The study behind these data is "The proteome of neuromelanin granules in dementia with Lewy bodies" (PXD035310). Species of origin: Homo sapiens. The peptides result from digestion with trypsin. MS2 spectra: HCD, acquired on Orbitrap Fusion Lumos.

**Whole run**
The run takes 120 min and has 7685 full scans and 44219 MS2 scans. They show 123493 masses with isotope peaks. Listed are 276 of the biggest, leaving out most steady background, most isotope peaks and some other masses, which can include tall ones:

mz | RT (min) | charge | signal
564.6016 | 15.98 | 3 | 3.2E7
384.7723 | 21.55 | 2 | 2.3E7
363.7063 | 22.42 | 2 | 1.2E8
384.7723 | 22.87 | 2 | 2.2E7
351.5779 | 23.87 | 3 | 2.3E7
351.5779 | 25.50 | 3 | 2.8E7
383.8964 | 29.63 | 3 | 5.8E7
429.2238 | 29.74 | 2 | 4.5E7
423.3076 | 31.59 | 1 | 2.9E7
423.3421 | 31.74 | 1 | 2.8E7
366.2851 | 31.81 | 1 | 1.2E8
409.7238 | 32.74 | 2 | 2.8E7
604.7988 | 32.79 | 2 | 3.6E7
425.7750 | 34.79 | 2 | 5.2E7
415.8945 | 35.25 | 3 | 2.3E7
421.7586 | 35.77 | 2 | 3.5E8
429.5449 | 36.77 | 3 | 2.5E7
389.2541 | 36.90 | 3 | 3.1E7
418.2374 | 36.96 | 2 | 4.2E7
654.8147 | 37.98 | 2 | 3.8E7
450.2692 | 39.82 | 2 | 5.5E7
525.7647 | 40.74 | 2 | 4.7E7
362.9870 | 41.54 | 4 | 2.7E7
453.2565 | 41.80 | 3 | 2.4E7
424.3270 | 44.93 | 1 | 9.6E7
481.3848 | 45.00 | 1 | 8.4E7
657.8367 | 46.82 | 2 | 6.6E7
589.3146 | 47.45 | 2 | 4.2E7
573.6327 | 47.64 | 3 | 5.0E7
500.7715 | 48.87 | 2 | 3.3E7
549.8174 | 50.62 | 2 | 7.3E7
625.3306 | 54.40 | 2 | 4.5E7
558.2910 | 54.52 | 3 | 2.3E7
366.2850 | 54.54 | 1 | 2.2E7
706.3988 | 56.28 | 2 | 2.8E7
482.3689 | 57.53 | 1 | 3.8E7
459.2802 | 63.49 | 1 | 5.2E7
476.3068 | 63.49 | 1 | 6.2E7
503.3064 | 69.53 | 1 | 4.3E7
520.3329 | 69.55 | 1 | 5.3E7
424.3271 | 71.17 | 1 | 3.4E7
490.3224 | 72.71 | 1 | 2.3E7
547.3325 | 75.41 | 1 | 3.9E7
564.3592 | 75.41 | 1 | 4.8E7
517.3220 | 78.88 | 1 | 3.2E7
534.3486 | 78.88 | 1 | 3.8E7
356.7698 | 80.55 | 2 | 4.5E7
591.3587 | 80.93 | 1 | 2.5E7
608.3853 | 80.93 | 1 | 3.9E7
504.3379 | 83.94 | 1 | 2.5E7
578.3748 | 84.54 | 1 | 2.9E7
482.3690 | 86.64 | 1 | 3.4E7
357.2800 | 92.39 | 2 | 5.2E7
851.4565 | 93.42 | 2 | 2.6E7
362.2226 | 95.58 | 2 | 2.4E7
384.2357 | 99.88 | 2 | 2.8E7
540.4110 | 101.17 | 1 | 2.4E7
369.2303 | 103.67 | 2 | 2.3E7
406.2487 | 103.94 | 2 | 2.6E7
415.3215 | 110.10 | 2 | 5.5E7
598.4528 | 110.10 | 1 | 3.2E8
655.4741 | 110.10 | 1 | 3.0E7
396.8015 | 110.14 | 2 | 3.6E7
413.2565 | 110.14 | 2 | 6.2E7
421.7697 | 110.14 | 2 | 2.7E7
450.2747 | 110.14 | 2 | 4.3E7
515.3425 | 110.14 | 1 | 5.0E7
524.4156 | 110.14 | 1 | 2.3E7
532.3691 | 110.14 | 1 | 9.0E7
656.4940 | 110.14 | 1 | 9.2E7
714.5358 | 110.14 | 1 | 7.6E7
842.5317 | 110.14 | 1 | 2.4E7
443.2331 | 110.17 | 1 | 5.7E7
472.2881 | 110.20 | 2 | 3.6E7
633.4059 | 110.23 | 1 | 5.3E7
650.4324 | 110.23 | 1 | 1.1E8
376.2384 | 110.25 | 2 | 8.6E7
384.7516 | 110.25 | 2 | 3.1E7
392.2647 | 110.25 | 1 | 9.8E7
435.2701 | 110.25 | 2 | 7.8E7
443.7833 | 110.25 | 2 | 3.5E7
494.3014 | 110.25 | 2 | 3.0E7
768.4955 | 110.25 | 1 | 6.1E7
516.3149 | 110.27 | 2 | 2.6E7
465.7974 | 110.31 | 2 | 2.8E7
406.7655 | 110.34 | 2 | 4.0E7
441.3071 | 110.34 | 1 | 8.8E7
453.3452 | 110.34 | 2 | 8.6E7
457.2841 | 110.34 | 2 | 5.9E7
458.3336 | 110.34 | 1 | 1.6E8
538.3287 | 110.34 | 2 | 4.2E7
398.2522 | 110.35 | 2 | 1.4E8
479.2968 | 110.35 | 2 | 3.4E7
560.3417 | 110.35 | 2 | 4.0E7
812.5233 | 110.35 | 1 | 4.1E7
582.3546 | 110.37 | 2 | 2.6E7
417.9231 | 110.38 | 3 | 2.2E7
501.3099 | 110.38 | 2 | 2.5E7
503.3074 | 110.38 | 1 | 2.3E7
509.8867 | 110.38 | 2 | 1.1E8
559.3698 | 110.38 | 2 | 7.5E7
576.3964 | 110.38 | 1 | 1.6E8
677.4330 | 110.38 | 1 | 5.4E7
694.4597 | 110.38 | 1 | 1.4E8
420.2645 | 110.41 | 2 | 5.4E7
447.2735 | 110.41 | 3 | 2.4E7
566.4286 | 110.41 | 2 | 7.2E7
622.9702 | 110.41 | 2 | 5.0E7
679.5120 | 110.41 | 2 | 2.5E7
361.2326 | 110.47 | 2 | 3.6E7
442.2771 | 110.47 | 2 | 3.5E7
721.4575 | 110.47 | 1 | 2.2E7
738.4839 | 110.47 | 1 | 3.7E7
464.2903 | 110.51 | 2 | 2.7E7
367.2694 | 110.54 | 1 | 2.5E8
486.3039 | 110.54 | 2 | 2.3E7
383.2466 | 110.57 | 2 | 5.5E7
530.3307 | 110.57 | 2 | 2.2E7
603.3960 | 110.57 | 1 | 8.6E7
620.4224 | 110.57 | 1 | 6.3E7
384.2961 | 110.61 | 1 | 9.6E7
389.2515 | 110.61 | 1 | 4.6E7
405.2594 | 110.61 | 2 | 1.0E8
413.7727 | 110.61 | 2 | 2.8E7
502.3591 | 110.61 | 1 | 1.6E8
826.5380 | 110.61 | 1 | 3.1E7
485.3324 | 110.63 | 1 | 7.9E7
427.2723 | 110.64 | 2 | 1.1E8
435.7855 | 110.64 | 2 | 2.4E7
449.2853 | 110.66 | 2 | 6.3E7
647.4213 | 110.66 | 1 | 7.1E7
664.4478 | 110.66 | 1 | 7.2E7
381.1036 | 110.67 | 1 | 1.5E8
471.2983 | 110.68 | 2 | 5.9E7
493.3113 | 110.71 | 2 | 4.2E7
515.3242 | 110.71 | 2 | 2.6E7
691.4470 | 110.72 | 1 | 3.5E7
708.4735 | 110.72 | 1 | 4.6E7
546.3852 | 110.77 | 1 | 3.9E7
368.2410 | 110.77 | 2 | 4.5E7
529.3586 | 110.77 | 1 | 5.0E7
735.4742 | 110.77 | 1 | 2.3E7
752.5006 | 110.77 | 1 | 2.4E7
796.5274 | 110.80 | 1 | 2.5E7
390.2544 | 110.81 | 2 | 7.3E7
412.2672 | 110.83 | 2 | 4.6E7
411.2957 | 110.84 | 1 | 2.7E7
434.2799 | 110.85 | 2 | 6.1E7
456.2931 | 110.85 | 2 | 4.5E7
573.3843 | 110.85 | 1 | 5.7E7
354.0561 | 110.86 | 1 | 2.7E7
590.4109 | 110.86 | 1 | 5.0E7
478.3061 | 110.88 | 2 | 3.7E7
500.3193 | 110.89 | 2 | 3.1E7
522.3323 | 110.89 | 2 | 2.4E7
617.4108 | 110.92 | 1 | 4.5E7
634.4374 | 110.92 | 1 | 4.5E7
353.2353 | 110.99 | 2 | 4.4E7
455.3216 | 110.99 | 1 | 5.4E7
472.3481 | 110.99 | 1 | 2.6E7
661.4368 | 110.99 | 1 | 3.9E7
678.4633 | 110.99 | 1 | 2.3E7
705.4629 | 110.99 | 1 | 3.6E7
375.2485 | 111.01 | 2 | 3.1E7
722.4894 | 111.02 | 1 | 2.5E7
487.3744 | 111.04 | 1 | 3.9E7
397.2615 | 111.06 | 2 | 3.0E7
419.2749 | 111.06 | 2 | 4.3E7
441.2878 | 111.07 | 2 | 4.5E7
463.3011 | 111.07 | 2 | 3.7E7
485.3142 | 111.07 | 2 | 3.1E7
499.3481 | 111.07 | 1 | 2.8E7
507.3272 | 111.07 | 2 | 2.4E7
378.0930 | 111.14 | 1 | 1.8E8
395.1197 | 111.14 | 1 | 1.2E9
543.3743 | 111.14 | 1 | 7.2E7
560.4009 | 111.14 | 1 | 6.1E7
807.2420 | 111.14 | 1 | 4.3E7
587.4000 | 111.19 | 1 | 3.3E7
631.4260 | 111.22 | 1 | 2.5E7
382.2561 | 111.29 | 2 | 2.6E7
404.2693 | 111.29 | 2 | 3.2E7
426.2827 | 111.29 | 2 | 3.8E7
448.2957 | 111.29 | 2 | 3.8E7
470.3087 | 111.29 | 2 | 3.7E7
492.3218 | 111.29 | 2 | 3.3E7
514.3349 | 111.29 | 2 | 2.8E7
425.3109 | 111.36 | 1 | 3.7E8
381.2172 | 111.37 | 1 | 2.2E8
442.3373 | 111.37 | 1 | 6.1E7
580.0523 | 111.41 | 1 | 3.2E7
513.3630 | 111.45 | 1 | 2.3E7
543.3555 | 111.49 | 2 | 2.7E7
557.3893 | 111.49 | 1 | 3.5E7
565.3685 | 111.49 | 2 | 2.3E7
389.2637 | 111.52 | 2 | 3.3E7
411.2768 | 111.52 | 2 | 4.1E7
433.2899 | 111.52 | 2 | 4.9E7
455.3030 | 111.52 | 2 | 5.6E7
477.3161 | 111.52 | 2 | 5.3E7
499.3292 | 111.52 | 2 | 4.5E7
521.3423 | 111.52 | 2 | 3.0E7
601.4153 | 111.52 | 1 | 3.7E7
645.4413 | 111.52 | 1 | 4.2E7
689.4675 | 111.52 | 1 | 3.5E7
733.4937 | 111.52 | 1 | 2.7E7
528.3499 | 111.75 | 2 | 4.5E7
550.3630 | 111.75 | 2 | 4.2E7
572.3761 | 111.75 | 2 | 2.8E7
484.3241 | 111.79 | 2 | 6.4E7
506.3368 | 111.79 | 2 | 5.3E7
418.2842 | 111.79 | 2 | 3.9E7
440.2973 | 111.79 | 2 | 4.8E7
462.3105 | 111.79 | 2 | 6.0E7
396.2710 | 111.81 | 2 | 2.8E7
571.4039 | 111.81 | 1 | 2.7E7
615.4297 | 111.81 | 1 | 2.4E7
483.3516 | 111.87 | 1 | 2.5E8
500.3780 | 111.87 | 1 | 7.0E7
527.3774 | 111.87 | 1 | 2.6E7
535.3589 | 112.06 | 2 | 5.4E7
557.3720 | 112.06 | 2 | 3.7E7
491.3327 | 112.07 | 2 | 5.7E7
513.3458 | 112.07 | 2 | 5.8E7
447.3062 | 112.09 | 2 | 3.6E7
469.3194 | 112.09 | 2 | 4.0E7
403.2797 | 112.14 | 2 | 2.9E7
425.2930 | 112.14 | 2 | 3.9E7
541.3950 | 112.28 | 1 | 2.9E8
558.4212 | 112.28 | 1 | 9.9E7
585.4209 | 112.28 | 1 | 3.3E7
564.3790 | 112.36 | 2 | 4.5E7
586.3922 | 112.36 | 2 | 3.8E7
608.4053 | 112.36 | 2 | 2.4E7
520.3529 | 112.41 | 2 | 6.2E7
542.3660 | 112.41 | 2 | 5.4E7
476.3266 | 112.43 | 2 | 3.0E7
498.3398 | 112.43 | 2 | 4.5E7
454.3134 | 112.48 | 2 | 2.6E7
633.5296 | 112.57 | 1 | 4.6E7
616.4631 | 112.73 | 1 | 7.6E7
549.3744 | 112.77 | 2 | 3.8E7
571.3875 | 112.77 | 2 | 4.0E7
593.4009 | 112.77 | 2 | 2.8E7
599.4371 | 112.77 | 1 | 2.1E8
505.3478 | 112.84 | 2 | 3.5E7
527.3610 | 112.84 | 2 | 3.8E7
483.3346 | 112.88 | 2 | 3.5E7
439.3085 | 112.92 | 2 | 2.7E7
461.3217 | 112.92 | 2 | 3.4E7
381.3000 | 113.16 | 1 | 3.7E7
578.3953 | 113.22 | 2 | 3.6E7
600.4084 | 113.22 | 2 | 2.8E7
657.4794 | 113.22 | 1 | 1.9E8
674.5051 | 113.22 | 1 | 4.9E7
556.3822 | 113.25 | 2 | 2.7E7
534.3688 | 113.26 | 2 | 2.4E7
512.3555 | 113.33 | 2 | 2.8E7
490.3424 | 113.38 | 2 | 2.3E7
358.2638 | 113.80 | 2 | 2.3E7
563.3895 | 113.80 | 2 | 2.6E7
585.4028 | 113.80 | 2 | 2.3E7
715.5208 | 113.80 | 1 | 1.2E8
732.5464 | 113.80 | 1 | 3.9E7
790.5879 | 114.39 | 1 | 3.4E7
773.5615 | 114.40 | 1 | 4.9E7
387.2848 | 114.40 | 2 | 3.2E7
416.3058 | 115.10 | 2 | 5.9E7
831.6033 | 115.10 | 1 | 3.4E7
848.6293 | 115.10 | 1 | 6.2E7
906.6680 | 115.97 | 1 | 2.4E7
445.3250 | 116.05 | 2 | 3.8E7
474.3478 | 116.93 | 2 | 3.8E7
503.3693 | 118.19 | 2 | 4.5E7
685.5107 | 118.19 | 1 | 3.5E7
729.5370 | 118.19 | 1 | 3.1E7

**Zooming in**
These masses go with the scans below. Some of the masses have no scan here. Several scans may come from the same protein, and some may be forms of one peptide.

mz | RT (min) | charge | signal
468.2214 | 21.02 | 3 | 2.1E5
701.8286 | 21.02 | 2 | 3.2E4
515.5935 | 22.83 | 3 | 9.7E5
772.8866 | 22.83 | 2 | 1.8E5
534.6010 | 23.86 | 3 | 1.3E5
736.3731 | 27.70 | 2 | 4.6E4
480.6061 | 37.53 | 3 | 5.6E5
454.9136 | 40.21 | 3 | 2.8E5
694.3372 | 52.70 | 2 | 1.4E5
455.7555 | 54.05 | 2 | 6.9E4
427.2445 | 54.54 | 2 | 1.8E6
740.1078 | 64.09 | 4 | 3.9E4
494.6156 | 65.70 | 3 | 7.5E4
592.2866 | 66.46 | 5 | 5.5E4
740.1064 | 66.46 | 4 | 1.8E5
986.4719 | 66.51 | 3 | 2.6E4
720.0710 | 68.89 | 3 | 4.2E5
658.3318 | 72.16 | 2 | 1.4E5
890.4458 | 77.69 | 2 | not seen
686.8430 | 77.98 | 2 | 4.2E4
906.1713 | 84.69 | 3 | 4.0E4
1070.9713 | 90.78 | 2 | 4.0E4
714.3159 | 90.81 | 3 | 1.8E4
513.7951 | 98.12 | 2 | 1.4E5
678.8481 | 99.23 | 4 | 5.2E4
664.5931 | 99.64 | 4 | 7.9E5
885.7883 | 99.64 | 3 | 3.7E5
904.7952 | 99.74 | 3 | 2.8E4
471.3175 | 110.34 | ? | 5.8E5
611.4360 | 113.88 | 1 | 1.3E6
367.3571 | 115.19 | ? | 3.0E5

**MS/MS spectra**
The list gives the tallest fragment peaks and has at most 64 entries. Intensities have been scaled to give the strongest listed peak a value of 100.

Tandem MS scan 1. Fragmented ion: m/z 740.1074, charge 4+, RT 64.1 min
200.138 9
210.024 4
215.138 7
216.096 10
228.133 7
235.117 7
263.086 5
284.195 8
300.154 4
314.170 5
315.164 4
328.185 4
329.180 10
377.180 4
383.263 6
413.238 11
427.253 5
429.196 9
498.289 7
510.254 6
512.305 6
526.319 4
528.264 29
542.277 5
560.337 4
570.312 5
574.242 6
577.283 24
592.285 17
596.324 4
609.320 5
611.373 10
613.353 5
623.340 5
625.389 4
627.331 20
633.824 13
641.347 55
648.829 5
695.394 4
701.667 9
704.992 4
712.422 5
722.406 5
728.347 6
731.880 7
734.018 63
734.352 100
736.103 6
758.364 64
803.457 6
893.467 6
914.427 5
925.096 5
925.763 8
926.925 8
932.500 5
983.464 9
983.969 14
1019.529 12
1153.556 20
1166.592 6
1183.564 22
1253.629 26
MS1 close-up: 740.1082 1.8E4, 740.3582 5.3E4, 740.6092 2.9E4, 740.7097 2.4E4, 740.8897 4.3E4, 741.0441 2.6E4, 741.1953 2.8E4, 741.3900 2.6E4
Peak assignments: 893.467: y7+, 926.925: y14++, 983.464: y15++ +L, 701.667: y16+++ +H, 734.018: y17+++ +P, 925.096: y22+++, 758.364: b7+, 734.352: y17+++ M+1, 983.969: y15++ M+1
Match: LATDKNDPHLC[Carbamidomethyl]DFIETH[Carbamidomethyl]YLNEQVK [long shot] / LATDKNDPHLC[Carbamidomethyl]DFIE[Carbamidomethyl]THYLNEQVK [long shot] / LATDKNDPHLC[Carbamidomethyl]D[Carbamidomethyl]FIETHYLNEQVK [long shot]
Same sequence; the site is what is uncertain.

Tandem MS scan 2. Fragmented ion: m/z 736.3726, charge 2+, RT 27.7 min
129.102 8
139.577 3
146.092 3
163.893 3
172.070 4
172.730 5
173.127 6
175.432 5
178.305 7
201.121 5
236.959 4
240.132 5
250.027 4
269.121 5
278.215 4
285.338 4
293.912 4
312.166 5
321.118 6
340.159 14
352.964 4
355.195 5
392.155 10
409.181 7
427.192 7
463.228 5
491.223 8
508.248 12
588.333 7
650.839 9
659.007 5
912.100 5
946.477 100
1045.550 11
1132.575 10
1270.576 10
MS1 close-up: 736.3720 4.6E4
Peak assignments: 588.333: y6+, 946.477: y10+, 1045.550: y11+ +V, 1132.575: y12+ +S, 650.839: y14++ +PA, 172.070: b2+ +[Carbamidomethyl]-GG, 269.121: b3+ +P, 340.159: b4+ +A, 427.192: b5+ +S, 129.102: y1-H2O+, 409.181: b5-H2O+, 508.248: b6-H2O+, 312.166: a4+, 355.195: internal PASV
Match: [Carbamidomethyl]-GGPASVPSSSPGTSVK [toss-up]

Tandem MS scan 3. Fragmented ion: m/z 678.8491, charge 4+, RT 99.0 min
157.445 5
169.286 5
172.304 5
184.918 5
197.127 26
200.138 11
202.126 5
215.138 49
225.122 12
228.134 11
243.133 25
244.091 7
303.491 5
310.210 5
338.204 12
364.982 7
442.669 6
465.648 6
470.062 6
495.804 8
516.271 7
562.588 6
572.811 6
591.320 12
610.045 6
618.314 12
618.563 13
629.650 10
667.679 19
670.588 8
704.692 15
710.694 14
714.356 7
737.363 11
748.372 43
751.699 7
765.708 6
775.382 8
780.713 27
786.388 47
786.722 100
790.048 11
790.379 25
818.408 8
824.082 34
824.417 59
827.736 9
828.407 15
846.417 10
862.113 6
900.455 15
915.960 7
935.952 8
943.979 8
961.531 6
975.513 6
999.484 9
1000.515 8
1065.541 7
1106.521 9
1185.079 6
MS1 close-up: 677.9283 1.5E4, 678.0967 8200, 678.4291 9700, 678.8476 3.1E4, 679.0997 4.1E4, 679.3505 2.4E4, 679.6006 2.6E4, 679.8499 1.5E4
Peak assignments: 846.417: y7+, 516.271: y8++ +K[Carbamidomethyl], 572.811: y9++ +I, 900.455: y14++, 943.979: y15++ +S, 629.650: y15+++, 1000.515: y16++ +L, 748.372: y18+++ +NE, 786.388: y19+++ +N, 824.082: y20+++ +I, 618.314: y20++++, 243.133: b2+ +EL, 751.699: b18+++, 828.407: y7-H2O+, 225.122: b2-H2O+, 338.204: b3-H2O+, 215.138: a2+, 618.563: y20++++ M+1, 786.722: y19+++ M+1, 824.417: y20+++ M+1
Match: ELINNELSHFLEEIK[Carbamidomethyl]EQEVVDK [long shot]

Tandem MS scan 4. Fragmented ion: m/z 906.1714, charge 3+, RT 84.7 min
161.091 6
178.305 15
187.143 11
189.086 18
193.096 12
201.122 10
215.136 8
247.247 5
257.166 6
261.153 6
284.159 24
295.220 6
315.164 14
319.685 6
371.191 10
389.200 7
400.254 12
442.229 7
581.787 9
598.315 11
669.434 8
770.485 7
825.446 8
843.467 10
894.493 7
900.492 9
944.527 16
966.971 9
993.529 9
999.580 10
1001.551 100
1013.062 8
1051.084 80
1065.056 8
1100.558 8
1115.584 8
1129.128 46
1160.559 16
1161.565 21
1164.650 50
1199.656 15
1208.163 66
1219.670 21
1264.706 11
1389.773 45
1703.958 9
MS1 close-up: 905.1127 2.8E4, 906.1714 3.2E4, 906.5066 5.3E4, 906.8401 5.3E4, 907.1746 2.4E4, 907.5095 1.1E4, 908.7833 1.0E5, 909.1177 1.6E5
Peak assignments: 400.254: y4+, 669.434: y6+ +LR, 770.485: y7+ +T, 999.580: y9+ +TQ, 1219.670: y11+ +GY, 1389.773: y13+ +GL, 944.527: y18++, 1001.551: y19++ +N, 1051.084: y20++ +V, 1129.128: y21++ +K[Formyl], 1164.650: y22++ +A, 1208.163: y23++ +S, 1264.706: y24++ +L, 843.467: y24+++, 189.086: b2+ +TS, 389.200: b4+ +LS, 1199.656: y23-NH3++, 284.159: b3-H2O+, 371.191: b4-H2O+, 442.229: b5-H2O+, 598.315: b6-H2O+, 161.091: a2+, 900.492: parent-NH3+++, 187.143: internal TL-CO, 201.122: internal SL, 215.136: internal TL, 315.164: internal SAK[Formyl]
Match: TSLSAK[Formyl]VNNASLIGLGYTQTLRPGVK [very likely]

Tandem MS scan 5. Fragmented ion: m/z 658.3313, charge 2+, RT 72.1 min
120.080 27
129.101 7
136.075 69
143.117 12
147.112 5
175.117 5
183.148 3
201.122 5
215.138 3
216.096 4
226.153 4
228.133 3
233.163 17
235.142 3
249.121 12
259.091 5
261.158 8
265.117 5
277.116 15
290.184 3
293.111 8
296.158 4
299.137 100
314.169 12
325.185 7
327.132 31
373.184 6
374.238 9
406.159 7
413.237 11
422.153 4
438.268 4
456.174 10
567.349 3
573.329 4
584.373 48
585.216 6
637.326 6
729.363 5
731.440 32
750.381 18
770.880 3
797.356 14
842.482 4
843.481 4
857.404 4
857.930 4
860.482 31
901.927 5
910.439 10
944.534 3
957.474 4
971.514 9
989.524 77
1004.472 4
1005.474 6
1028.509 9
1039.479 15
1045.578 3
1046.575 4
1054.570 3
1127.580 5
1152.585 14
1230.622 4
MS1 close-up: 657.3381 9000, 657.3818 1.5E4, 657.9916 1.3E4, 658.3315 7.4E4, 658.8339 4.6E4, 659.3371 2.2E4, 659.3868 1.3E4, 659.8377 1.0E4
Peak assignments: 147.112: y1+ +K, 374.238: y3+ +NL, 584.373: y5+ +PI, 731.440: y6+ +F, 860.482: y7+ +E, 989.524: y8+ +E, 1152.585: y9+ +Y, 327.132: b2+ +YY, 456.174: b3+ +E, 585.216: b4+ +E, 129.101: y1-H2O+, 567.349: y5-NH3+, 971.514: y8-H2O+, 299.137: a2+, 228.133: internal IN, 249.121: internal EF-CO, 259.091: internal EE, 265.117: internal YE-CO, 277.116: internal EF, 293.111: internal YE, 325.185: internal PIN, 406.159: internal EEF, 422.153: internal YEE, 438.268: internal PINL, 120.080: immonium F, 136.075: immonium Y
Match: YYEEFPINLK [near certain]

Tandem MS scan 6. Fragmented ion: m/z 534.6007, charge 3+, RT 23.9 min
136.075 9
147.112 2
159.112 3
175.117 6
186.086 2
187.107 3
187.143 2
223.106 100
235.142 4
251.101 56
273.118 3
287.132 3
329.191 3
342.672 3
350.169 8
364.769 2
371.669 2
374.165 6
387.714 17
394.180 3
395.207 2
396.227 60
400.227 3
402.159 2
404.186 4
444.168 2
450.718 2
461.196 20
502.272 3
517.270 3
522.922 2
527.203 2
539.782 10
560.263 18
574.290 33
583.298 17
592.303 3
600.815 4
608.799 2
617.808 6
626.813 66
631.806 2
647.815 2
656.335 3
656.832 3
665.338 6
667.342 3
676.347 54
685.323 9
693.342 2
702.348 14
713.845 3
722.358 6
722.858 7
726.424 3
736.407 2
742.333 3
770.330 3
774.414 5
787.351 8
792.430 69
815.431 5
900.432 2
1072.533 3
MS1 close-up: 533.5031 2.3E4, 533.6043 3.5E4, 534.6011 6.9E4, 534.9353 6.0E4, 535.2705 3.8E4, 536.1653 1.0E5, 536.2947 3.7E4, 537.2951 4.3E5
Peak assignments: 175.117: y1+ +R, 404.186: y3+ +ND, 517.270: y4+ +L, 574.290: y5+ +G, 702.348: y6+ +Q, 815.431: y7+ +L, 1072.533: y9+ +EQ, 600.815: y10++ +K, 665.338: y11++ +E, 722.358: y12++ +N, 273.118: b2+ +[Carbamidomethyl]-TN, 402.159: b3+ +E, 787.351: b6+ +KEQ, 394.180: b6++, 900.432: b7+ +L, 450.718: b7++, 685.323: y6-NH3+, 342.672: y6-H2O++, 592.303: y10-NH3++, 656.335: y11-H2O++, 713.845: y12-NH3++, 770.330: b6-NH3+, 647.815: b11-H2O++, 374.165: a3+, 656.832: y11-H2O++ M+1, 722.858: y12++ M+1
Match: [Carbamidomethyl]-TNEKEQLQGLNDR [very likely]

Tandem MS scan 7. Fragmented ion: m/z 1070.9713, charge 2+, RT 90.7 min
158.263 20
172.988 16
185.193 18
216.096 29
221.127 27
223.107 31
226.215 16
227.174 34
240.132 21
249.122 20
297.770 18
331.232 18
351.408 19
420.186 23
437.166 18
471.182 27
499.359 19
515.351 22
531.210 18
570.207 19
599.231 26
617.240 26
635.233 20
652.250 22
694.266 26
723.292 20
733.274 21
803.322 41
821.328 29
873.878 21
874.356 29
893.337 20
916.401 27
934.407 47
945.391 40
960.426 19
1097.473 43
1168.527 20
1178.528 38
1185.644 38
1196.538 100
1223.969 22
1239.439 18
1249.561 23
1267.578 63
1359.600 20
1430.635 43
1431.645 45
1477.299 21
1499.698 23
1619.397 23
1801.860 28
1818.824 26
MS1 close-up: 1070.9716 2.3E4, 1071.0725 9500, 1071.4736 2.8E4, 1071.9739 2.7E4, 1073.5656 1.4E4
Peak assignments: 223.107: y2+ +FG, 874.356: y8+, 945.391: y9+ +A, 617.240: b5+, 821.328: b7+ +GF, 934.407: b8+ +L, 1097.473: b9+ +Y, 1196.538: b10+ +V, 1267.578: b11+ +A, 1430.635: b12+ +Y, 420.186: y4-H2O+, 694.266: y7-NH3+, 240.132: b2-H2O+, 599.231: b5-H2O+, 803.322: b7-H2O+, 916.401: b8-H2O+, 1178.528: b10-H2O+, 1249.561: b11-H2O+, 216.096: internal NT, 221.127: internal TF-CO, 249.122: internal TF, 437.166: internal YSGE, 1431.645: b12+ M+1
Match: EKDEDGFLYVAYSGENTFG [very likely]

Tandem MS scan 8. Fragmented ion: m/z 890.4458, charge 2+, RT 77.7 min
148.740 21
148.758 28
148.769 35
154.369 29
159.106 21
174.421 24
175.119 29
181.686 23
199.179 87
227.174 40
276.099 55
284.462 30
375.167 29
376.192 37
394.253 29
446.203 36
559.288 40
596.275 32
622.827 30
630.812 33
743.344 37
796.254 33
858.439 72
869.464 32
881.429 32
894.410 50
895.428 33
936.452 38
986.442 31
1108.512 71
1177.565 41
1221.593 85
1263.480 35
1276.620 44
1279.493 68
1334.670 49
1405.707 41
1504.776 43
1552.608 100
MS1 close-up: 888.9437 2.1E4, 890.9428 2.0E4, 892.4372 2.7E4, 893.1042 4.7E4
Peak assignments: 175.119: y1+ +R, 894.410: y7+, 1108.512: y9+ +DV, 1221.593: y10+ +I, 1334.670: y11+ +L, 1405.707: y12+ +A, 1504.776: y13+ +V, 276.099: b2+ +[Carbamidomethyl]-AM[Oxidation], 375.167: b3+ +V, 446.203: b4+ +A, 559.288: b5+ +L, 858.439: parent-CH4SO++, 881.429: parent-H2O++
Match: [Carbamidomethyl]-AM[Oxidation]VALIDVFHQYSGR [very likely]

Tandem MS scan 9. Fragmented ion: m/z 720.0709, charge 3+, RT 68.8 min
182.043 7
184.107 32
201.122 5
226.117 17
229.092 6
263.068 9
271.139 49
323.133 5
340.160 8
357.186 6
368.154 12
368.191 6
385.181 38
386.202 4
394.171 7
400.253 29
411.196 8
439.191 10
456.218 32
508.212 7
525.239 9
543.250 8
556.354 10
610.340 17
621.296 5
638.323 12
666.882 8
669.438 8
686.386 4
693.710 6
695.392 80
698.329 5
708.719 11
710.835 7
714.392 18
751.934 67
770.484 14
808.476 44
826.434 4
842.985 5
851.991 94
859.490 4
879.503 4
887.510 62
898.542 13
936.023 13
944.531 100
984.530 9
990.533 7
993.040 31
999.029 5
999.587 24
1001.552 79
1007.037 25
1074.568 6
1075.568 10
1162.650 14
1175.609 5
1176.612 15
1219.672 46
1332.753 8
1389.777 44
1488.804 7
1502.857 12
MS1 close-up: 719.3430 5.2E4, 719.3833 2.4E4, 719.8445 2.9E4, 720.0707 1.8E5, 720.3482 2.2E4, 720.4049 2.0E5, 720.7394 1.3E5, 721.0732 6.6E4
Peak assignments: 400.253: y4+, 556.354: y5+ +R, 669.438: y6+ +L, 770.484: y7+ +T, 898.542: y8+ +Q, 999.587: y9+ +T, 1162.650: y10+ +Y, 1219.672: y11+ +G, 610.340: y11++, 1332.753: y12+ +L, 666.882: y12++, 1389.777: y13+ +G, 695.392: y13++, 1502.857: y14+ +I, 751.934: y14++, 808.476: y15++ +L, 851.991: y16++ +S, 887.510: y17++ +A, 944.531: y18++ +N, 1001.552: y19++ +N, 271.139: b2+ +[Carbamidomethyl]-VN, 385.181: b3+ +N, 456.218: b4+ +A, 543.250: b5+ +S, 826.434: b8+ +LIG, 686.386: y13-H2O++, 842.985: y16-H2O++, 936.023: y18-NH3++, 993.040: y19-NH3++, 368.154: b3-NH3+, 439.191: b4-NH3+, 525.239: b5-H2O+, 638.323: b6-H2O+, 357.186: a3+, 714.392: parent-NH3+++, 201.122: internal SL, 229.092: internal NN, 386.202: internal NASL
Match: [Carbamidomethyl]-VNNASLIGLGYTQTLRPGVK [toss-up]

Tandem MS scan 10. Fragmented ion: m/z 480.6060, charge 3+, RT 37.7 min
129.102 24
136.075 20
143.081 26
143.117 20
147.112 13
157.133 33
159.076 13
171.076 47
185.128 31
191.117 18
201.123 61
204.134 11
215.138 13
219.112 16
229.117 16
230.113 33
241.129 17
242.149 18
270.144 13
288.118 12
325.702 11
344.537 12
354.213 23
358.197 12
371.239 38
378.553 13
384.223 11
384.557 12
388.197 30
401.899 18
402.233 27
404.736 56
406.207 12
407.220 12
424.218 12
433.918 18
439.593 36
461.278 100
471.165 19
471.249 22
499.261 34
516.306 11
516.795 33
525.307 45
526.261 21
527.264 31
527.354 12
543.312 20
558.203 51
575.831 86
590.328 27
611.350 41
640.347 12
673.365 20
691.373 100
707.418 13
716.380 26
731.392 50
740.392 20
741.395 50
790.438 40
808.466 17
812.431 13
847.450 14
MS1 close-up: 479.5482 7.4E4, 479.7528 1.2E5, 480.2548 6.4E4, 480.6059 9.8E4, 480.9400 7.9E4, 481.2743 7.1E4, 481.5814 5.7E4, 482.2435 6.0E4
Peak assignments: 371.239: y3+ +PVR, 242.149: b2+ +[Carbamidomethyl]-LA, 471.249: b4+ +TQ, 354.213: y3-NH3+, 143.117: a1+
Match: [Carbamidomethyl]-LATQLTGPVMPVR [long shot] / IVAPPGGRSNITSLG selected as M+1 [long shot]
More than one peptide fits the precursor and some of the fragments.

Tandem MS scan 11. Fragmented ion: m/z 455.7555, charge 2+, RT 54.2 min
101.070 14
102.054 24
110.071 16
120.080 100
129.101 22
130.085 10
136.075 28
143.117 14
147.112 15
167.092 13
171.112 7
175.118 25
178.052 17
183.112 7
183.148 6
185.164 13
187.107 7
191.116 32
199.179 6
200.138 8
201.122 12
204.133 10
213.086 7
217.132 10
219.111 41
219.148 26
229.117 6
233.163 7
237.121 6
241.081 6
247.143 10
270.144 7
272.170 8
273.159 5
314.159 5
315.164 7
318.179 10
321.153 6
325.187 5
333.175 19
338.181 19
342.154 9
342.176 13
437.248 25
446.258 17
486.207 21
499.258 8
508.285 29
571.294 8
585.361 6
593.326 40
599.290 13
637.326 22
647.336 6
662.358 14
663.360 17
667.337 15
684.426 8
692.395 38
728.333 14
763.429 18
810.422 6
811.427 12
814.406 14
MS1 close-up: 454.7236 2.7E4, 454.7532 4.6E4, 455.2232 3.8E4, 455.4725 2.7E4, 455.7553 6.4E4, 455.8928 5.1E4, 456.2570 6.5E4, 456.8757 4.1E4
Peak assignments: 147.112: y1+ +K, 333.175: y2+ +E[Carbamidomethyl], 446.258: y3+ +I, 593.326: y4+ +F, 692.395: y5+ +V, 763.429: y6+ +A, 219.111: b2+ +FA, 318.179: b3+ +V, 129.101: y1-H2O+, 130.085: y1-NH3+, 315.164: y2-H2O+, 191.116: a2+, 120.080: immonium F
Match: FAVFIE[Carbamidomethyl]K [likely]

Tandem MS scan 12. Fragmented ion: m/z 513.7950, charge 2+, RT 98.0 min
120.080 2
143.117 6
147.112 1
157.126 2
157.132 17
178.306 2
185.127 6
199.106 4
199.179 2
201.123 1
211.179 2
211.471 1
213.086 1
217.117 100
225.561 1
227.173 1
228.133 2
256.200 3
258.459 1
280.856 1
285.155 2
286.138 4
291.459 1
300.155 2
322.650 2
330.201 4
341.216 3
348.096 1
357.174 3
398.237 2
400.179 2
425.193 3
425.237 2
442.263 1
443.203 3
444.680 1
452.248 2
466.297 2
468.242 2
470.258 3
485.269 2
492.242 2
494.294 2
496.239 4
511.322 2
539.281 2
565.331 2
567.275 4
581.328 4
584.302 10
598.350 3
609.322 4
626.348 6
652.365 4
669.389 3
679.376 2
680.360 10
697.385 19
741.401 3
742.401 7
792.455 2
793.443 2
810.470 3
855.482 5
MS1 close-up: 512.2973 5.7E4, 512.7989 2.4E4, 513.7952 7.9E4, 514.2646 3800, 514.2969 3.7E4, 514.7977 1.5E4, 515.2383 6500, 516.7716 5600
Peak assignments: 217.117: y2+ +PT, 330.201: y3+ +L, 185.127: b2+ +AI, 300.155: b3+ +D, 357.174: b4+ +G, 470.258: b5+ +L, 584.302: b6+ +N, 697.385: b7+ +L, 810.470: b8+ +L, 199.106: y2-H2O+, 452.248: b5-H2O+, 567.275: b6-NH3+, 679.376: b7-H2O+, 680.360: b7-NH3+, 792.455: b8-H2O+, 793.443: b8-NH3+, 157.132: a2+, 442.263: a5+, 669.389: a7+, 199.179: internal LL-CO, 227.173: internal LL, 228.133: internal LN, 285.155: internal GLN, 286.138: internal IDG, 341.216: internal LNL, 398.237: internal GLNL, 400.179: internal DGLN
Match: AIDGLNLLPT [near certain]

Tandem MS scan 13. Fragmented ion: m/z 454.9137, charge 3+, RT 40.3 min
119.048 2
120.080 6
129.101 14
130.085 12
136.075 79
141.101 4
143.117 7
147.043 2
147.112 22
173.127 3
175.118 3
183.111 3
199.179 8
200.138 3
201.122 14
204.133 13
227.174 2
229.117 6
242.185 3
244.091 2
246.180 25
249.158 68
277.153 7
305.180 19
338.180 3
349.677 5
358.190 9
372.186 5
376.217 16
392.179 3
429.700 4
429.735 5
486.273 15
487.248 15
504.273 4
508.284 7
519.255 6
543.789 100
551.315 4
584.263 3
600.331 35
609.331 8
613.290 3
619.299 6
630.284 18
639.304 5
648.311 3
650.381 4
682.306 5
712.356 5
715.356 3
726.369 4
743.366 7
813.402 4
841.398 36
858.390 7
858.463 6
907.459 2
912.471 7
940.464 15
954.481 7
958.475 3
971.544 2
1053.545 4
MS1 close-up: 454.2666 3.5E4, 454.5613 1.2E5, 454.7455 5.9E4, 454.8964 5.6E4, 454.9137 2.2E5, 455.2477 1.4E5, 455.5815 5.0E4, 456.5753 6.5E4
Peak assignments: 147.112: y1+ +K, 246.180: y2+ +V, 858.463: y7+, 429.735: y7++, 971.544: y8+ +I, 486.273: y8++, 543.789: y9++ +D, 600.331: y10++ +I, 277.153: b2+ +YI, 392.179: b3+ +D, 129.101: y1-H2O+, 130.085: y1-NH3+, 487.248: b4-H2O+, 249.158: a2+, 201.122: internal ID-CO, 229.117: internal ID, 136.075: immonium Y
Match: YIDITRPEEVK [near certain]

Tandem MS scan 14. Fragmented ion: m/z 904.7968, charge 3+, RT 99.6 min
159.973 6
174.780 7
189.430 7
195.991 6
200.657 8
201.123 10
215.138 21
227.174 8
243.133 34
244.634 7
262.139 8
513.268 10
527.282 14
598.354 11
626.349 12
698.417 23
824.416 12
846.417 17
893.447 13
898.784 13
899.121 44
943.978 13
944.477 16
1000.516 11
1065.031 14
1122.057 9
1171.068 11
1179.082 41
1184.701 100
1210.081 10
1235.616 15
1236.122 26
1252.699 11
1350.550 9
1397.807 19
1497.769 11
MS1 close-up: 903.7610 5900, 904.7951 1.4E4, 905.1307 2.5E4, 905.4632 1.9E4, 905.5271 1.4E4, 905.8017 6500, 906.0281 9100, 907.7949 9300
Peak assignments: 262.139: y2+ +DK, 846.417: y7+, 943.978: y15++, 1000.516: y16++ +L, 1065.031: y17++ +E, 1122.057: y18++ +N, 1179.082: y19++ +N, 1235.616: y20++ +I, 243.133: b2+ +EL, 215.138: a2+, 898.784: parent-H2O+++, 899.121: parent-NH3+++, 944.477: y15++ M+1, 1236.122: y20++ M+1
Match: ELINNELSH[Carbamidomethyl]FLEEIKEQEVVDK [long shot] / ELINNELSHFLEEIK[Carbamidomethyl]EQEVVDK [long shot] / ELINNELSHFLEE[Carbamidomethyl]IKEQEVVDK [long shot] / ELINNELSHFLE[Carbamidomethyl]EIKEQEVVDK [long shot]
Same sequence; the site is what is uncertain.

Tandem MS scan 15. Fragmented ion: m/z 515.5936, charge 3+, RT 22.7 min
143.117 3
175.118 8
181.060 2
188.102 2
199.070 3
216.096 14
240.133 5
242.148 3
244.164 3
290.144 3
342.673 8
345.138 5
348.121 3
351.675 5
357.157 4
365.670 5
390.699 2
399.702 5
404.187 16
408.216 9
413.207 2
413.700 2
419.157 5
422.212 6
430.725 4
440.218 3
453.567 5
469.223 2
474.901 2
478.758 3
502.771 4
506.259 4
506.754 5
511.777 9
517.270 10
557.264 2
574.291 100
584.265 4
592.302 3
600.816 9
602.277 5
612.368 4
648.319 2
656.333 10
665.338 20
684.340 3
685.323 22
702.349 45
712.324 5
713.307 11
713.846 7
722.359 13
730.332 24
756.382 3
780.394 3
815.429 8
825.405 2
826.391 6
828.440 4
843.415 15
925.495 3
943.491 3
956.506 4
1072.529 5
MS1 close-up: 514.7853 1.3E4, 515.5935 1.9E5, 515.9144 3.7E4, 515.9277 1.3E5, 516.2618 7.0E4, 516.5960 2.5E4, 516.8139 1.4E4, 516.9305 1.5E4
Compared with scan 6, the neutral mass is about 57.02 Da lighter. The peaks in common include scan 6's y4+, y5+, y6+, y7+, y9+, y10++, y11++ and y12++. Shifted by that mass, divided by the ion's charge: that scan's b2+ to 216.096, b3+ to 345.138, b6+ to 730.332, b6++ to 365.670, b7+ to 843.415.
Peak assignments: 175.118: y1+ +R, 290.144: y2+ +D, 404.187: y3+ +N, 517.270: y4+ +L, 574.291: y5+ +G, 702.349: y6+ +Q, 351.675: y6++, 815.429: y7+ +L, 408.216: y7++, 943.491: y8+ +Q, 1072.529: y9+ +E, 600.816: y10++ +K, 665.338: y11++ +E, 722.359: y12++ +N, 216.096: b2+ +TN, 345.138: b3+ +E, 602.277: b5+ +KE, 730.332: b6+ +Q, 365.670: b6++, 843.415: b7+ +L, 422.212: b7++, 557.264: y5-NH3+, 684.340: y6-H2O+, 685.323: y6-NH3+, 342.673: y6-H2O++, 399.702: y7-NH3++, 592.302: y10-NH3++, 656.333: y11-H2O++, 713.846: y12-NH3++, 199.070: b2-NH3+, 584.265: b5-H2O+, 712.324: b6-H2O+, 713.307: b6-NH3+, 357.157: b6-NH3++, 825.405: b7-H2O+, 826.391: b7-NH3+, 413.207: b7-H2O++, 413.700: b7-NH3++, 188.102: a2+, 242.148: internal QL
Match: TNEKEQLQGLNDR [near certain]

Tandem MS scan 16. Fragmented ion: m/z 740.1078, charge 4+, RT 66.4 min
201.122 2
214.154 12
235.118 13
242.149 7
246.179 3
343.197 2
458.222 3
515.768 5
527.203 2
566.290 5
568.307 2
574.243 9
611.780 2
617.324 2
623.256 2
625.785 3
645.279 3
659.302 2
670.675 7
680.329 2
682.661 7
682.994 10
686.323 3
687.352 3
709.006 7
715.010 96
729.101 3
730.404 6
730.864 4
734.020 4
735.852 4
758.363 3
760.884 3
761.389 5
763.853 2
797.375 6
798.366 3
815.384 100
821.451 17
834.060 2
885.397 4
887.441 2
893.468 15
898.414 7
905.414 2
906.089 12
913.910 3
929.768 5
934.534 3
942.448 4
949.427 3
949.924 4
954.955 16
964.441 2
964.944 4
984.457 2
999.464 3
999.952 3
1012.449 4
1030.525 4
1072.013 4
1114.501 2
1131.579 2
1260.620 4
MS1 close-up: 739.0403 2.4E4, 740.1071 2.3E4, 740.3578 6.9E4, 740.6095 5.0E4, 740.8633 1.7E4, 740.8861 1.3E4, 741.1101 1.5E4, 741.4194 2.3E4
Peak assignments: 246.179: y2+ +VK, 617.324: y5+ +NEQ, 730.404: y6+ +L, 893.468: y7+ +Y, 1030.525: y8+ +H, 515.768: y8++, 1131.579: y9+ +T, 566.290: y9++, 1260.620: y10+ +E, 687.352: y11++ +I, 760.884: y12++ +F, 898.414: y14++ +C[Carbamidomethyl]D, 954.955: y15++ +L, 682.661: y16+++ +H, 1072.013: y17++ +P, 715.010: y17+++, 834.060: y20+++ +KND, 906.089: y22+++ +TD, 929.768: y23+++ +A, 242.149: b2+ +[Carbamidomethyl]-LA, 343.197: b3+ +T, 458.222: b4+ +D, 815.384: b7+ +KND, 913.910: b15++, 964.441: b16++ +T, 1114.501: b18++ +HY, 568.307: b5-H2O+, 797.375: b7-H2O+, 214.154: a2+, 735.852: parent-NH3++++, 235.118: internal PH, 623.256: internal PHLC[Carbamidomethyl]D, 682.994: y16+++ M+1, 761.389: y12++ M+1, 964.944: b16++ M+1
Match: [Carbamidomethyl]-LATDKNDPHLC[Carbamidomethyl]DFIETHYLNEQVK [very likely]

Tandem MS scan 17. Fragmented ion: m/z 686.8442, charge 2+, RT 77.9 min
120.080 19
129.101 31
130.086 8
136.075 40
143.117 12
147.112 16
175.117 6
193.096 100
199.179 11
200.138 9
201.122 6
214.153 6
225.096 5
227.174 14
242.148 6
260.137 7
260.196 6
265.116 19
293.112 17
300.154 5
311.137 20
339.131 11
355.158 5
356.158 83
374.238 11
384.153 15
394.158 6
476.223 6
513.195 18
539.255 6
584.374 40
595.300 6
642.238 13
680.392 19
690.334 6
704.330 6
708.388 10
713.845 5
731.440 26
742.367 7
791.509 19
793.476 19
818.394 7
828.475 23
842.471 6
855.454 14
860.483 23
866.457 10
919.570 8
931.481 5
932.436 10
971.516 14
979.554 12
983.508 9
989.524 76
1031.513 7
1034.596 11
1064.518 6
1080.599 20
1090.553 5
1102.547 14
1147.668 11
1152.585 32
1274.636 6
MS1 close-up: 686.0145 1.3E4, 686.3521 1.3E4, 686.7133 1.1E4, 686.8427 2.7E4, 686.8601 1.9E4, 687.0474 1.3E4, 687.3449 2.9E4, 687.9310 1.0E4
Against scan 5, the neutral mass is about 57.03 Da heavier. Shared peaks include that scan's y1+, y3+, y5+, y6+, y7+, y8+ and y9+. Moved by the same mass: that scan's b2+ to 384.153, b3+ to 513.195, b4+ to 642.238.
Peak assignments: 147.112: y1+ +K, 260.196: y2+ +L, 374.238: y3+ +N, 584.374: y5+ +PI, 731.440: y6+ +F, 860.483: y7+ +E, 989.524: y8+ +E, 1152.585: y9+ +Y, 384.153: b2+ +[Carbamidomethyl]-YY, 513.195: b3+ +E, 642.238: b4+ +E, 129.101: y1-H2O+, 130.086: y1-NH3+, 842.471: y7-H2O+, 971.516: y8-H2O+, 193.096: a1+, 356.158: a2+, 265.116: internal YE-CO, 293.112: internal YE, 120.080: immonium F, 136.075: immonium Y
Match: [Carbamidomethyl]-YYEEFPINLK [very likely]

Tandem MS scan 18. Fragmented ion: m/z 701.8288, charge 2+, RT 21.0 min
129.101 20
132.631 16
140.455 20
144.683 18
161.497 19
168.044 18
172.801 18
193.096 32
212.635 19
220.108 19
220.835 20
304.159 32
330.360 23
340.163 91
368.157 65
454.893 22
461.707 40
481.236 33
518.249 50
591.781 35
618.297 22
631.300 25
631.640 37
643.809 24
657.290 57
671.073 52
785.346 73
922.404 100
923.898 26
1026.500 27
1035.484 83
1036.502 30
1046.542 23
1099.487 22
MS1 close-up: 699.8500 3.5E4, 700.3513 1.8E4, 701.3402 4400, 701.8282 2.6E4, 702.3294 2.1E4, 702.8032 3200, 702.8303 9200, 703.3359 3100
Peak assignments: 304.159: y2+ +ER, 657.290: y5+ +SHE, 785.346: y6+ +Q, 922.404: y7+ +H, 461.707: y7++, 1035.484: y8+ +L, 518.249: y8++, 591.781: y9++ +F, 368.157: b2+ +[Carbamidomethyl]-YF, 481.236: b3+ +L, 618.297: b4+ +H, 1099.487: b8+, 193.096: a1+, 340.163: a2+
Match: [Carbamidomethyl]-YFLHQSHEER [very likely]

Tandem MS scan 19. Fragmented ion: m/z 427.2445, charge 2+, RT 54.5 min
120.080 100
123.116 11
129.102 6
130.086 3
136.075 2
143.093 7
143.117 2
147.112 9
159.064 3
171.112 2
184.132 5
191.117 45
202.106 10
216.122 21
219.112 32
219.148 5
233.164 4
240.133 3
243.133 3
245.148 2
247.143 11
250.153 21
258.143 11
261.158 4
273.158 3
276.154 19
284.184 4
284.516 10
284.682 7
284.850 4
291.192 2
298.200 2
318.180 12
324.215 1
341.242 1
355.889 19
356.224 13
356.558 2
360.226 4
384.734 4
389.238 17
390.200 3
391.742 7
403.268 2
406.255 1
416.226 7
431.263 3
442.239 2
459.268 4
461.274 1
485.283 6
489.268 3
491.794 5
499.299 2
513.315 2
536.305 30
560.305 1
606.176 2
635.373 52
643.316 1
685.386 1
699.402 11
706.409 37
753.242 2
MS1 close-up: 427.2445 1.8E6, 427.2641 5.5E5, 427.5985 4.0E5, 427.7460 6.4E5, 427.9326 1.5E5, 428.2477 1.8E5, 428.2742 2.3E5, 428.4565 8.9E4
Peak assignments: 147.112: y1+ +K, 276.154: y2+ +E, 389.238: y3+ +I, 536.305: y4+ +F, 635.373: y5+ +V, 706.409: y6+ +A, 219.112: b2+ +FA, 318.180: b3+ +V, 129.102: y1-H2O+, 130.086: y1-NH3+, 258.143: y2-H2O+, 191.117: a2+, 143.117: internal AV-CO, 171.112: internal AV, 219.148: internal VF-CO, 233.164: internal FI-CO, 243.133: internal IE, 247.143: internal VF, 261.158: internal FI, 360.226: internal VFI, 390.200: internal FIE, 431.263: internal AVFI, 489.268: internal VFIE, 120.080: immonium F
Match: FAVFIEK [near certain]

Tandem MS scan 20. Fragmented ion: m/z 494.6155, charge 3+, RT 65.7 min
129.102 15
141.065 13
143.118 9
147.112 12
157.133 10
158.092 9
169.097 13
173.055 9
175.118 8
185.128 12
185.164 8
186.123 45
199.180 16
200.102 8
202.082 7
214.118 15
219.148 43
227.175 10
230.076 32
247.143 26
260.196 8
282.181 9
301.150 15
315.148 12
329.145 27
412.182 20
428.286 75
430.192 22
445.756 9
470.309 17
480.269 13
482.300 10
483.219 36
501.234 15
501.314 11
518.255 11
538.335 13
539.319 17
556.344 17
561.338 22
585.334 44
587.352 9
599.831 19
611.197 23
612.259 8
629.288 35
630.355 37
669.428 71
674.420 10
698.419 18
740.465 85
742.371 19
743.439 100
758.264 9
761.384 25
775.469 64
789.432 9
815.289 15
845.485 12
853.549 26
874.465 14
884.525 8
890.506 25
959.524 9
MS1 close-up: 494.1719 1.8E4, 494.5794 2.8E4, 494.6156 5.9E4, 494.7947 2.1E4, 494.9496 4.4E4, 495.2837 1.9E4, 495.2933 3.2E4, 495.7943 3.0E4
Peak assignments: 147.112: y1+ +K, 260.196: y2+ +L, 428.286: y4+ +PA, 556.344: y5+ +Q, 669.428: y6+ +L, 740.465: y7+ +A, 853.549: y8+ +I, 230.076: b2+ +[Carbamidomethyl]-GD, 329.145: b3+ +V, 430.192: b4+ +T, 501.234: b5+ +A, 629.288: b6+ +Q, 742.371: b7+ +I, 129.102: y1-H2O+, 539.319: y5-NH3+, 412.182: b4-H2O+, 483.219: b5-H2O+, 612.259: b6-NH3+, 202.082: a2+, 301.150: a3+, 282.181: internal PAL
Match: [Carbamidomethyl]-GDVTAQIALQPALK [likely]

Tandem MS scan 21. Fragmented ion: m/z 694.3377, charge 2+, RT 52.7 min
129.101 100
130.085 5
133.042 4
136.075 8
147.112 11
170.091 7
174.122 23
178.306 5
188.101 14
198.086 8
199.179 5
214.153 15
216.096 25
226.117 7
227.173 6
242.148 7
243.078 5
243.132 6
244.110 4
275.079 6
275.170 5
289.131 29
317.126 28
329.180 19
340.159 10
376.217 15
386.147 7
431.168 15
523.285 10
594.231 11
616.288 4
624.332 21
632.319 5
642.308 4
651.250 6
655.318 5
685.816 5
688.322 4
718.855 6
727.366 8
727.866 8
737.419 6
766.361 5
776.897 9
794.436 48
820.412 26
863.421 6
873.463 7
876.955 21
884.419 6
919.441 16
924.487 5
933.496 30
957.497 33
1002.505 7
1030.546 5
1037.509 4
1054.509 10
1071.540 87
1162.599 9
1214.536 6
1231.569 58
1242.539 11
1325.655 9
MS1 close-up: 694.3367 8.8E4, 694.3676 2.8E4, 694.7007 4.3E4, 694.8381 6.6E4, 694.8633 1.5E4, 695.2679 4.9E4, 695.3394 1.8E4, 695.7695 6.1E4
Peak assignments: 147.112: y1+ +K, 275.170: y2+ +Q, 376.217: y3+ +T, 523.285: y4+ +F, 624.332: y5+ +T, 737.419: y6+ +L, 794.436: y7+ +G, 957.497: y8+ +Y, 1071.540: y9+ +N, 1231.569: y10+ +C[Carbamidomethyl], 616.288: y10++, 317.126: b2+ +[Carbamidomethyl]-VC[Carbamidomethyl], 431.168: b3+ +N, 594.231: b4+ +Y, 651.250: b5+ +G, 130.085: y1-NH3+, 1054.509: y9-NH3+, 1214.536: y10-NH3+, 129.101: a1+, 289.131: a2+, 685.816: parent-NH3++, 275.079: internal C[Carbamidomethyl]N, 133.042: immonium C(cam), 136.075: immonium Y
Match: [Carbamidomethyl]-VC[Carbamidomethyl]NYGLTFTQK [very likely]

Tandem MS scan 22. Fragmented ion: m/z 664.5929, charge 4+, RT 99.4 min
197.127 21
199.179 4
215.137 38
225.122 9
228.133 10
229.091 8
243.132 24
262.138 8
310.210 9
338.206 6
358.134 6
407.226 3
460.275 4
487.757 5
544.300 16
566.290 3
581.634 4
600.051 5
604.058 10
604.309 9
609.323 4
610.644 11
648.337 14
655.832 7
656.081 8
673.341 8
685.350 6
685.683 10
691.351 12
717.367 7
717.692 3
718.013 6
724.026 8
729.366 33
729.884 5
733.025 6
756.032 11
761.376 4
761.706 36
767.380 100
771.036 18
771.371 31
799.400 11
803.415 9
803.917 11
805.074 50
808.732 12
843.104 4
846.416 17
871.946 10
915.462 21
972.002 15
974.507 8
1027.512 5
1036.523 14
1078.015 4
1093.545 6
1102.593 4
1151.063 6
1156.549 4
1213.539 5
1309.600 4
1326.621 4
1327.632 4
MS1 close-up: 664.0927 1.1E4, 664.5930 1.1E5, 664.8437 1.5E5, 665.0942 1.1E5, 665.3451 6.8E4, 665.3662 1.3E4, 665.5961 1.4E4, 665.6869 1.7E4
Peak assignments: 262.138: y2+ +DK, 460.275: y4+ +VV, 717.367: y6+ +QE, 846.416: y7+ +E, 974.507: y8+ +K, 487.757: y8++, 544.300: y9++ +I, 673.341: y11++ +EE, 729.884: y12++ +L, 803.415: y13++ +F, 871.946: y14++ +H, 581.634: y14+++, 915.462: y15++ +S, 610.644: y15+++, 972.002: y16++ +L, 648.337: y16+++, 1036.523: y17++ +E, 691.351: y17+++, 1093.545: y18++ +N, 729.366: y18+++, 767.380: y19+++ +N, 805.074: y20+++ +I, 604.058: y20++++, 243.132: b2+ +EL, 655.832: b11++, 1027.512: y17-H2O++, 225.122: b2-H2O+, 338.206: b3-H2O+, 566.290: b5-H2O+, 215.137: a2+, 228.133: internal IN, 229.091: internal NN, 358.134: internal NNE, 604.309: y20++++ M+1, 803.917: y13++ M+1
Match: ELINNELSHFLEEIKEQEVVDK [near certain]

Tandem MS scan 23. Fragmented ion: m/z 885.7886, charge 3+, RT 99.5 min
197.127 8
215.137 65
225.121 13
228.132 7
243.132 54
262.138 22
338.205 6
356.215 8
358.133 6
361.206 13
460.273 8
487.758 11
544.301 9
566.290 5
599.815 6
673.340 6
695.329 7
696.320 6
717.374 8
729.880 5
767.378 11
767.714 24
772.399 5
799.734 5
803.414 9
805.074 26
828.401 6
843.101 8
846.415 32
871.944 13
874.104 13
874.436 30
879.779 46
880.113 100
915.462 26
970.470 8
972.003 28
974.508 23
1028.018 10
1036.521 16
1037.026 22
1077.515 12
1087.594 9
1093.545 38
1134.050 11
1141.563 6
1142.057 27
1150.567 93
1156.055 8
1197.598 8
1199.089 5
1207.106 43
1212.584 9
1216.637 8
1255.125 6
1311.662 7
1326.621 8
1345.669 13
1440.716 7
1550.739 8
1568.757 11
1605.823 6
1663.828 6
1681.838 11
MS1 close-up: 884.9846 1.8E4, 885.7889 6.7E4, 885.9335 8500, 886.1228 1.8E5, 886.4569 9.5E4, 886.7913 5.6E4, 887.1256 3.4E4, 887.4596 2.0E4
The same neutral mass as scan 22, at another charge and at about the same time. Shared peaks include that scan's y13++, y14++, y15++, y16++, y17++, y18++, y19+++ and y20+++.
Peak assignments: 262.138: y2+ +DK, 361.206: y3+ +V, 460.273: y4+ +V, 717.374: y6+ +QE, 846.415: y7+ +E, 974.508: y8+ +K, 487.758: y8++, 1087.594: y9+ +I, 544.301: y9++, 1216.637: y10+ +E, 1345.669: y11+ +E, 673.340: y11++, 729.880: y12++ +L, 1605.823: y13+ +F, 803.414: y13++, 871.944: y14++ +H, 915.462: y15++ +S, 972.003: y16++ +L, 1036.521: y17++ +E, 1093.545: y18++ +N, 1150.567: y19++ +N, 767.378: y19+++, 1207.106: y20++ +I, 805.074: y20+++, 243.132: b2+ +EL, 356.215: b3+ +I, 1568.757: b13+, 1681.838: b14+ +I, 1255.125: b21++, 828.401: y7-H2O+, 599.815: y10-H2O++, 1028.018: y17-NH3++, 1141.563: y19-H2O++, 1142.057: y19-NH3++, 225.121: b2-H2O+, 338.205: b3-H2O+, 566.290: b5-H2O+, 695.329: b6-H2O+, 696.320: b6-NH3+, 1550.739: b13-H2O+, 1663.828: b14-H2O+, 215.137: a2+, 879.779: parent-H2O+++, 880.113: parent-NH3+++, 228.132: internal IN, 358.133: internal NNE, 767.714: y19+++ M+1, 1037.026: y17++ M+1
Match: ELINNELSHFLEEIKEQEVVDK [near certain]

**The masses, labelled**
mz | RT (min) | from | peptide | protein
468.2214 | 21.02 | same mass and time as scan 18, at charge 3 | [Carbamidomethyl]-YFLHQSHEER | FTH1
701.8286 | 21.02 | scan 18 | [Carbamidomethyl]-YFLHQSHEER | FTH1
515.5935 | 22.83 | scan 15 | TNEKEQLQGLNDR | INA
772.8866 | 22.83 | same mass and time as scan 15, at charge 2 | TNEKEQLQGLNDR | INA
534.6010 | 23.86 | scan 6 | [Carbamidomethyl]-TNEKEQLQGLNDR | INA
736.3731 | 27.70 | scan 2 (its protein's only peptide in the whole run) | [Carbamidomethyl]-GGPASVPSSSPGTSVK (only a guess) | DYNC1LI2, if the peptide is right (rests on one peptide)
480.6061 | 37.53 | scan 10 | [Carbamidomethyl]-LATQLTGPVMPVR (only a guess) | RPL13, if the peptide is right
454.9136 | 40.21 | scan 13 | YIDITRPEEVK | RTN1
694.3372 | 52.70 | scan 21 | [Carbamidomethyl]-VC[Carbamidomethyl]NYGLTFTQK | VDAC3
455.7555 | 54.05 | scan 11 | FAVFIE[Carbamidomethyl]K (uncertain) | INA, if the peptide is right
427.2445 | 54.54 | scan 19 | FAVFIEK | INA
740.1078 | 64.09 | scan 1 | LATDKNDPHLC[Carbamidomethyl]DFIETH[Carbamidomethyl]YLNEQVK (only a guess) | FTH1, if the peptide is right
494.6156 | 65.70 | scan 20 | [Carbamidomethyl]-GDVTAQIALQPALK (uncertain) | SOD2, if the peptide is right
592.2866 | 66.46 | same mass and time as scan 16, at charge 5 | [Carbamidomethyl]-LATDKNDPHLC[Carbamidomethyl]DFIETHYLNEQVK | FTH1
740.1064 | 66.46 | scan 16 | [Carbamidomethyl]-LATDKNDPHLC[Carbamidomethyl]DFIETHYLNEQVK | FTH1
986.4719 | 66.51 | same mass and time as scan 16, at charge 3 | [Carbamidomethyl]-LATDKNDPHLC[Carbamidomethyl]DFIETHYLNEQVK | FTH1
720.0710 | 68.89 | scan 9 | [Carbamidomethyl]-VNNASLIGLGYTQTLRPGVK (only a guess) | VDAC3, if the peptide is right
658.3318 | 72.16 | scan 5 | YYEEFPINLK | GALNS
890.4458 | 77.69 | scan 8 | [Carbamidomethyl]-AM[Oxidation]VALIDVFHQYSGR | S100B
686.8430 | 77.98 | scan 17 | [Carbamidomethyl]-YYEEFPINLK | GALNS
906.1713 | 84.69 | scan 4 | TSLSAK[Formyl]VNNASLIGLGYTQTLRPGVK | VDAC3
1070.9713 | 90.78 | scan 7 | EKDEDGFLYVAYSGENTFG | GABARAPL2
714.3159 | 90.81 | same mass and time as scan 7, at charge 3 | EKDEDGFLYVAYSGENTFG | GABARAPL2
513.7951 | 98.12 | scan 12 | AIDGLNLLPT | GALNS
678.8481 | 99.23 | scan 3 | ELINNELSHFLEEIK[Carbamidomethyl]EQEVVDK (only a guess) | S100B, if the peptide is right
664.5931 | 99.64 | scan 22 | ELINNELSHFLEEIKEQEVVDK | S100B
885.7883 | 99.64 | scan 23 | ELINNELSHFLEEIKEQEVVDK | S100B
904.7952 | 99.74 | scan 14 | ELINNELSH[Carbamidomethyl]FLEEIKEQEVVDK (only a guess) | S100B, if the peptide is right
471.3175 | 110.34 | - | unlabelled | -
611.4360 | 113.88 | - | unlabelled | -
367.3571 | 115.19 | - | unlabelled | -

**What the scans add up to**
- Scans 4 and 21: 2 peptides of Non-selective voltage-gated ion channel VDAC3 (VDAC3, Q9Y277). These scans cover residues 64-74 and 231-256 of its 283 residues. Scan 9 may belong here too.
- Scans 5, 12 and 17: 2 peptides of N-acetylgalactosamine-6-sulfatase (GALNS, P34059). These scans cover residues 190-199 and 362-371 of its 522 residues.
- Scans 6, 15 and 19: 2 peptides of Alpha-internexin (INA, Q16352). These scans cover residues 92-111 of its 499 residues. Scan 11 may belong here too.
- Scans 8, 22 and 23: 2 peptides of Protein S100-B (S100B, P04271). These scans cover residues 7-21 and 35-56 of its 92 residues. Scans 3 and 14 may belong here too.
- Scans 16 and 18: 2 peptides of Ferritin heavy chain (FTH1, P02794). These scans cover residues 55-64 and 121-144 of its 183 residues. Scan 1 may belong here too.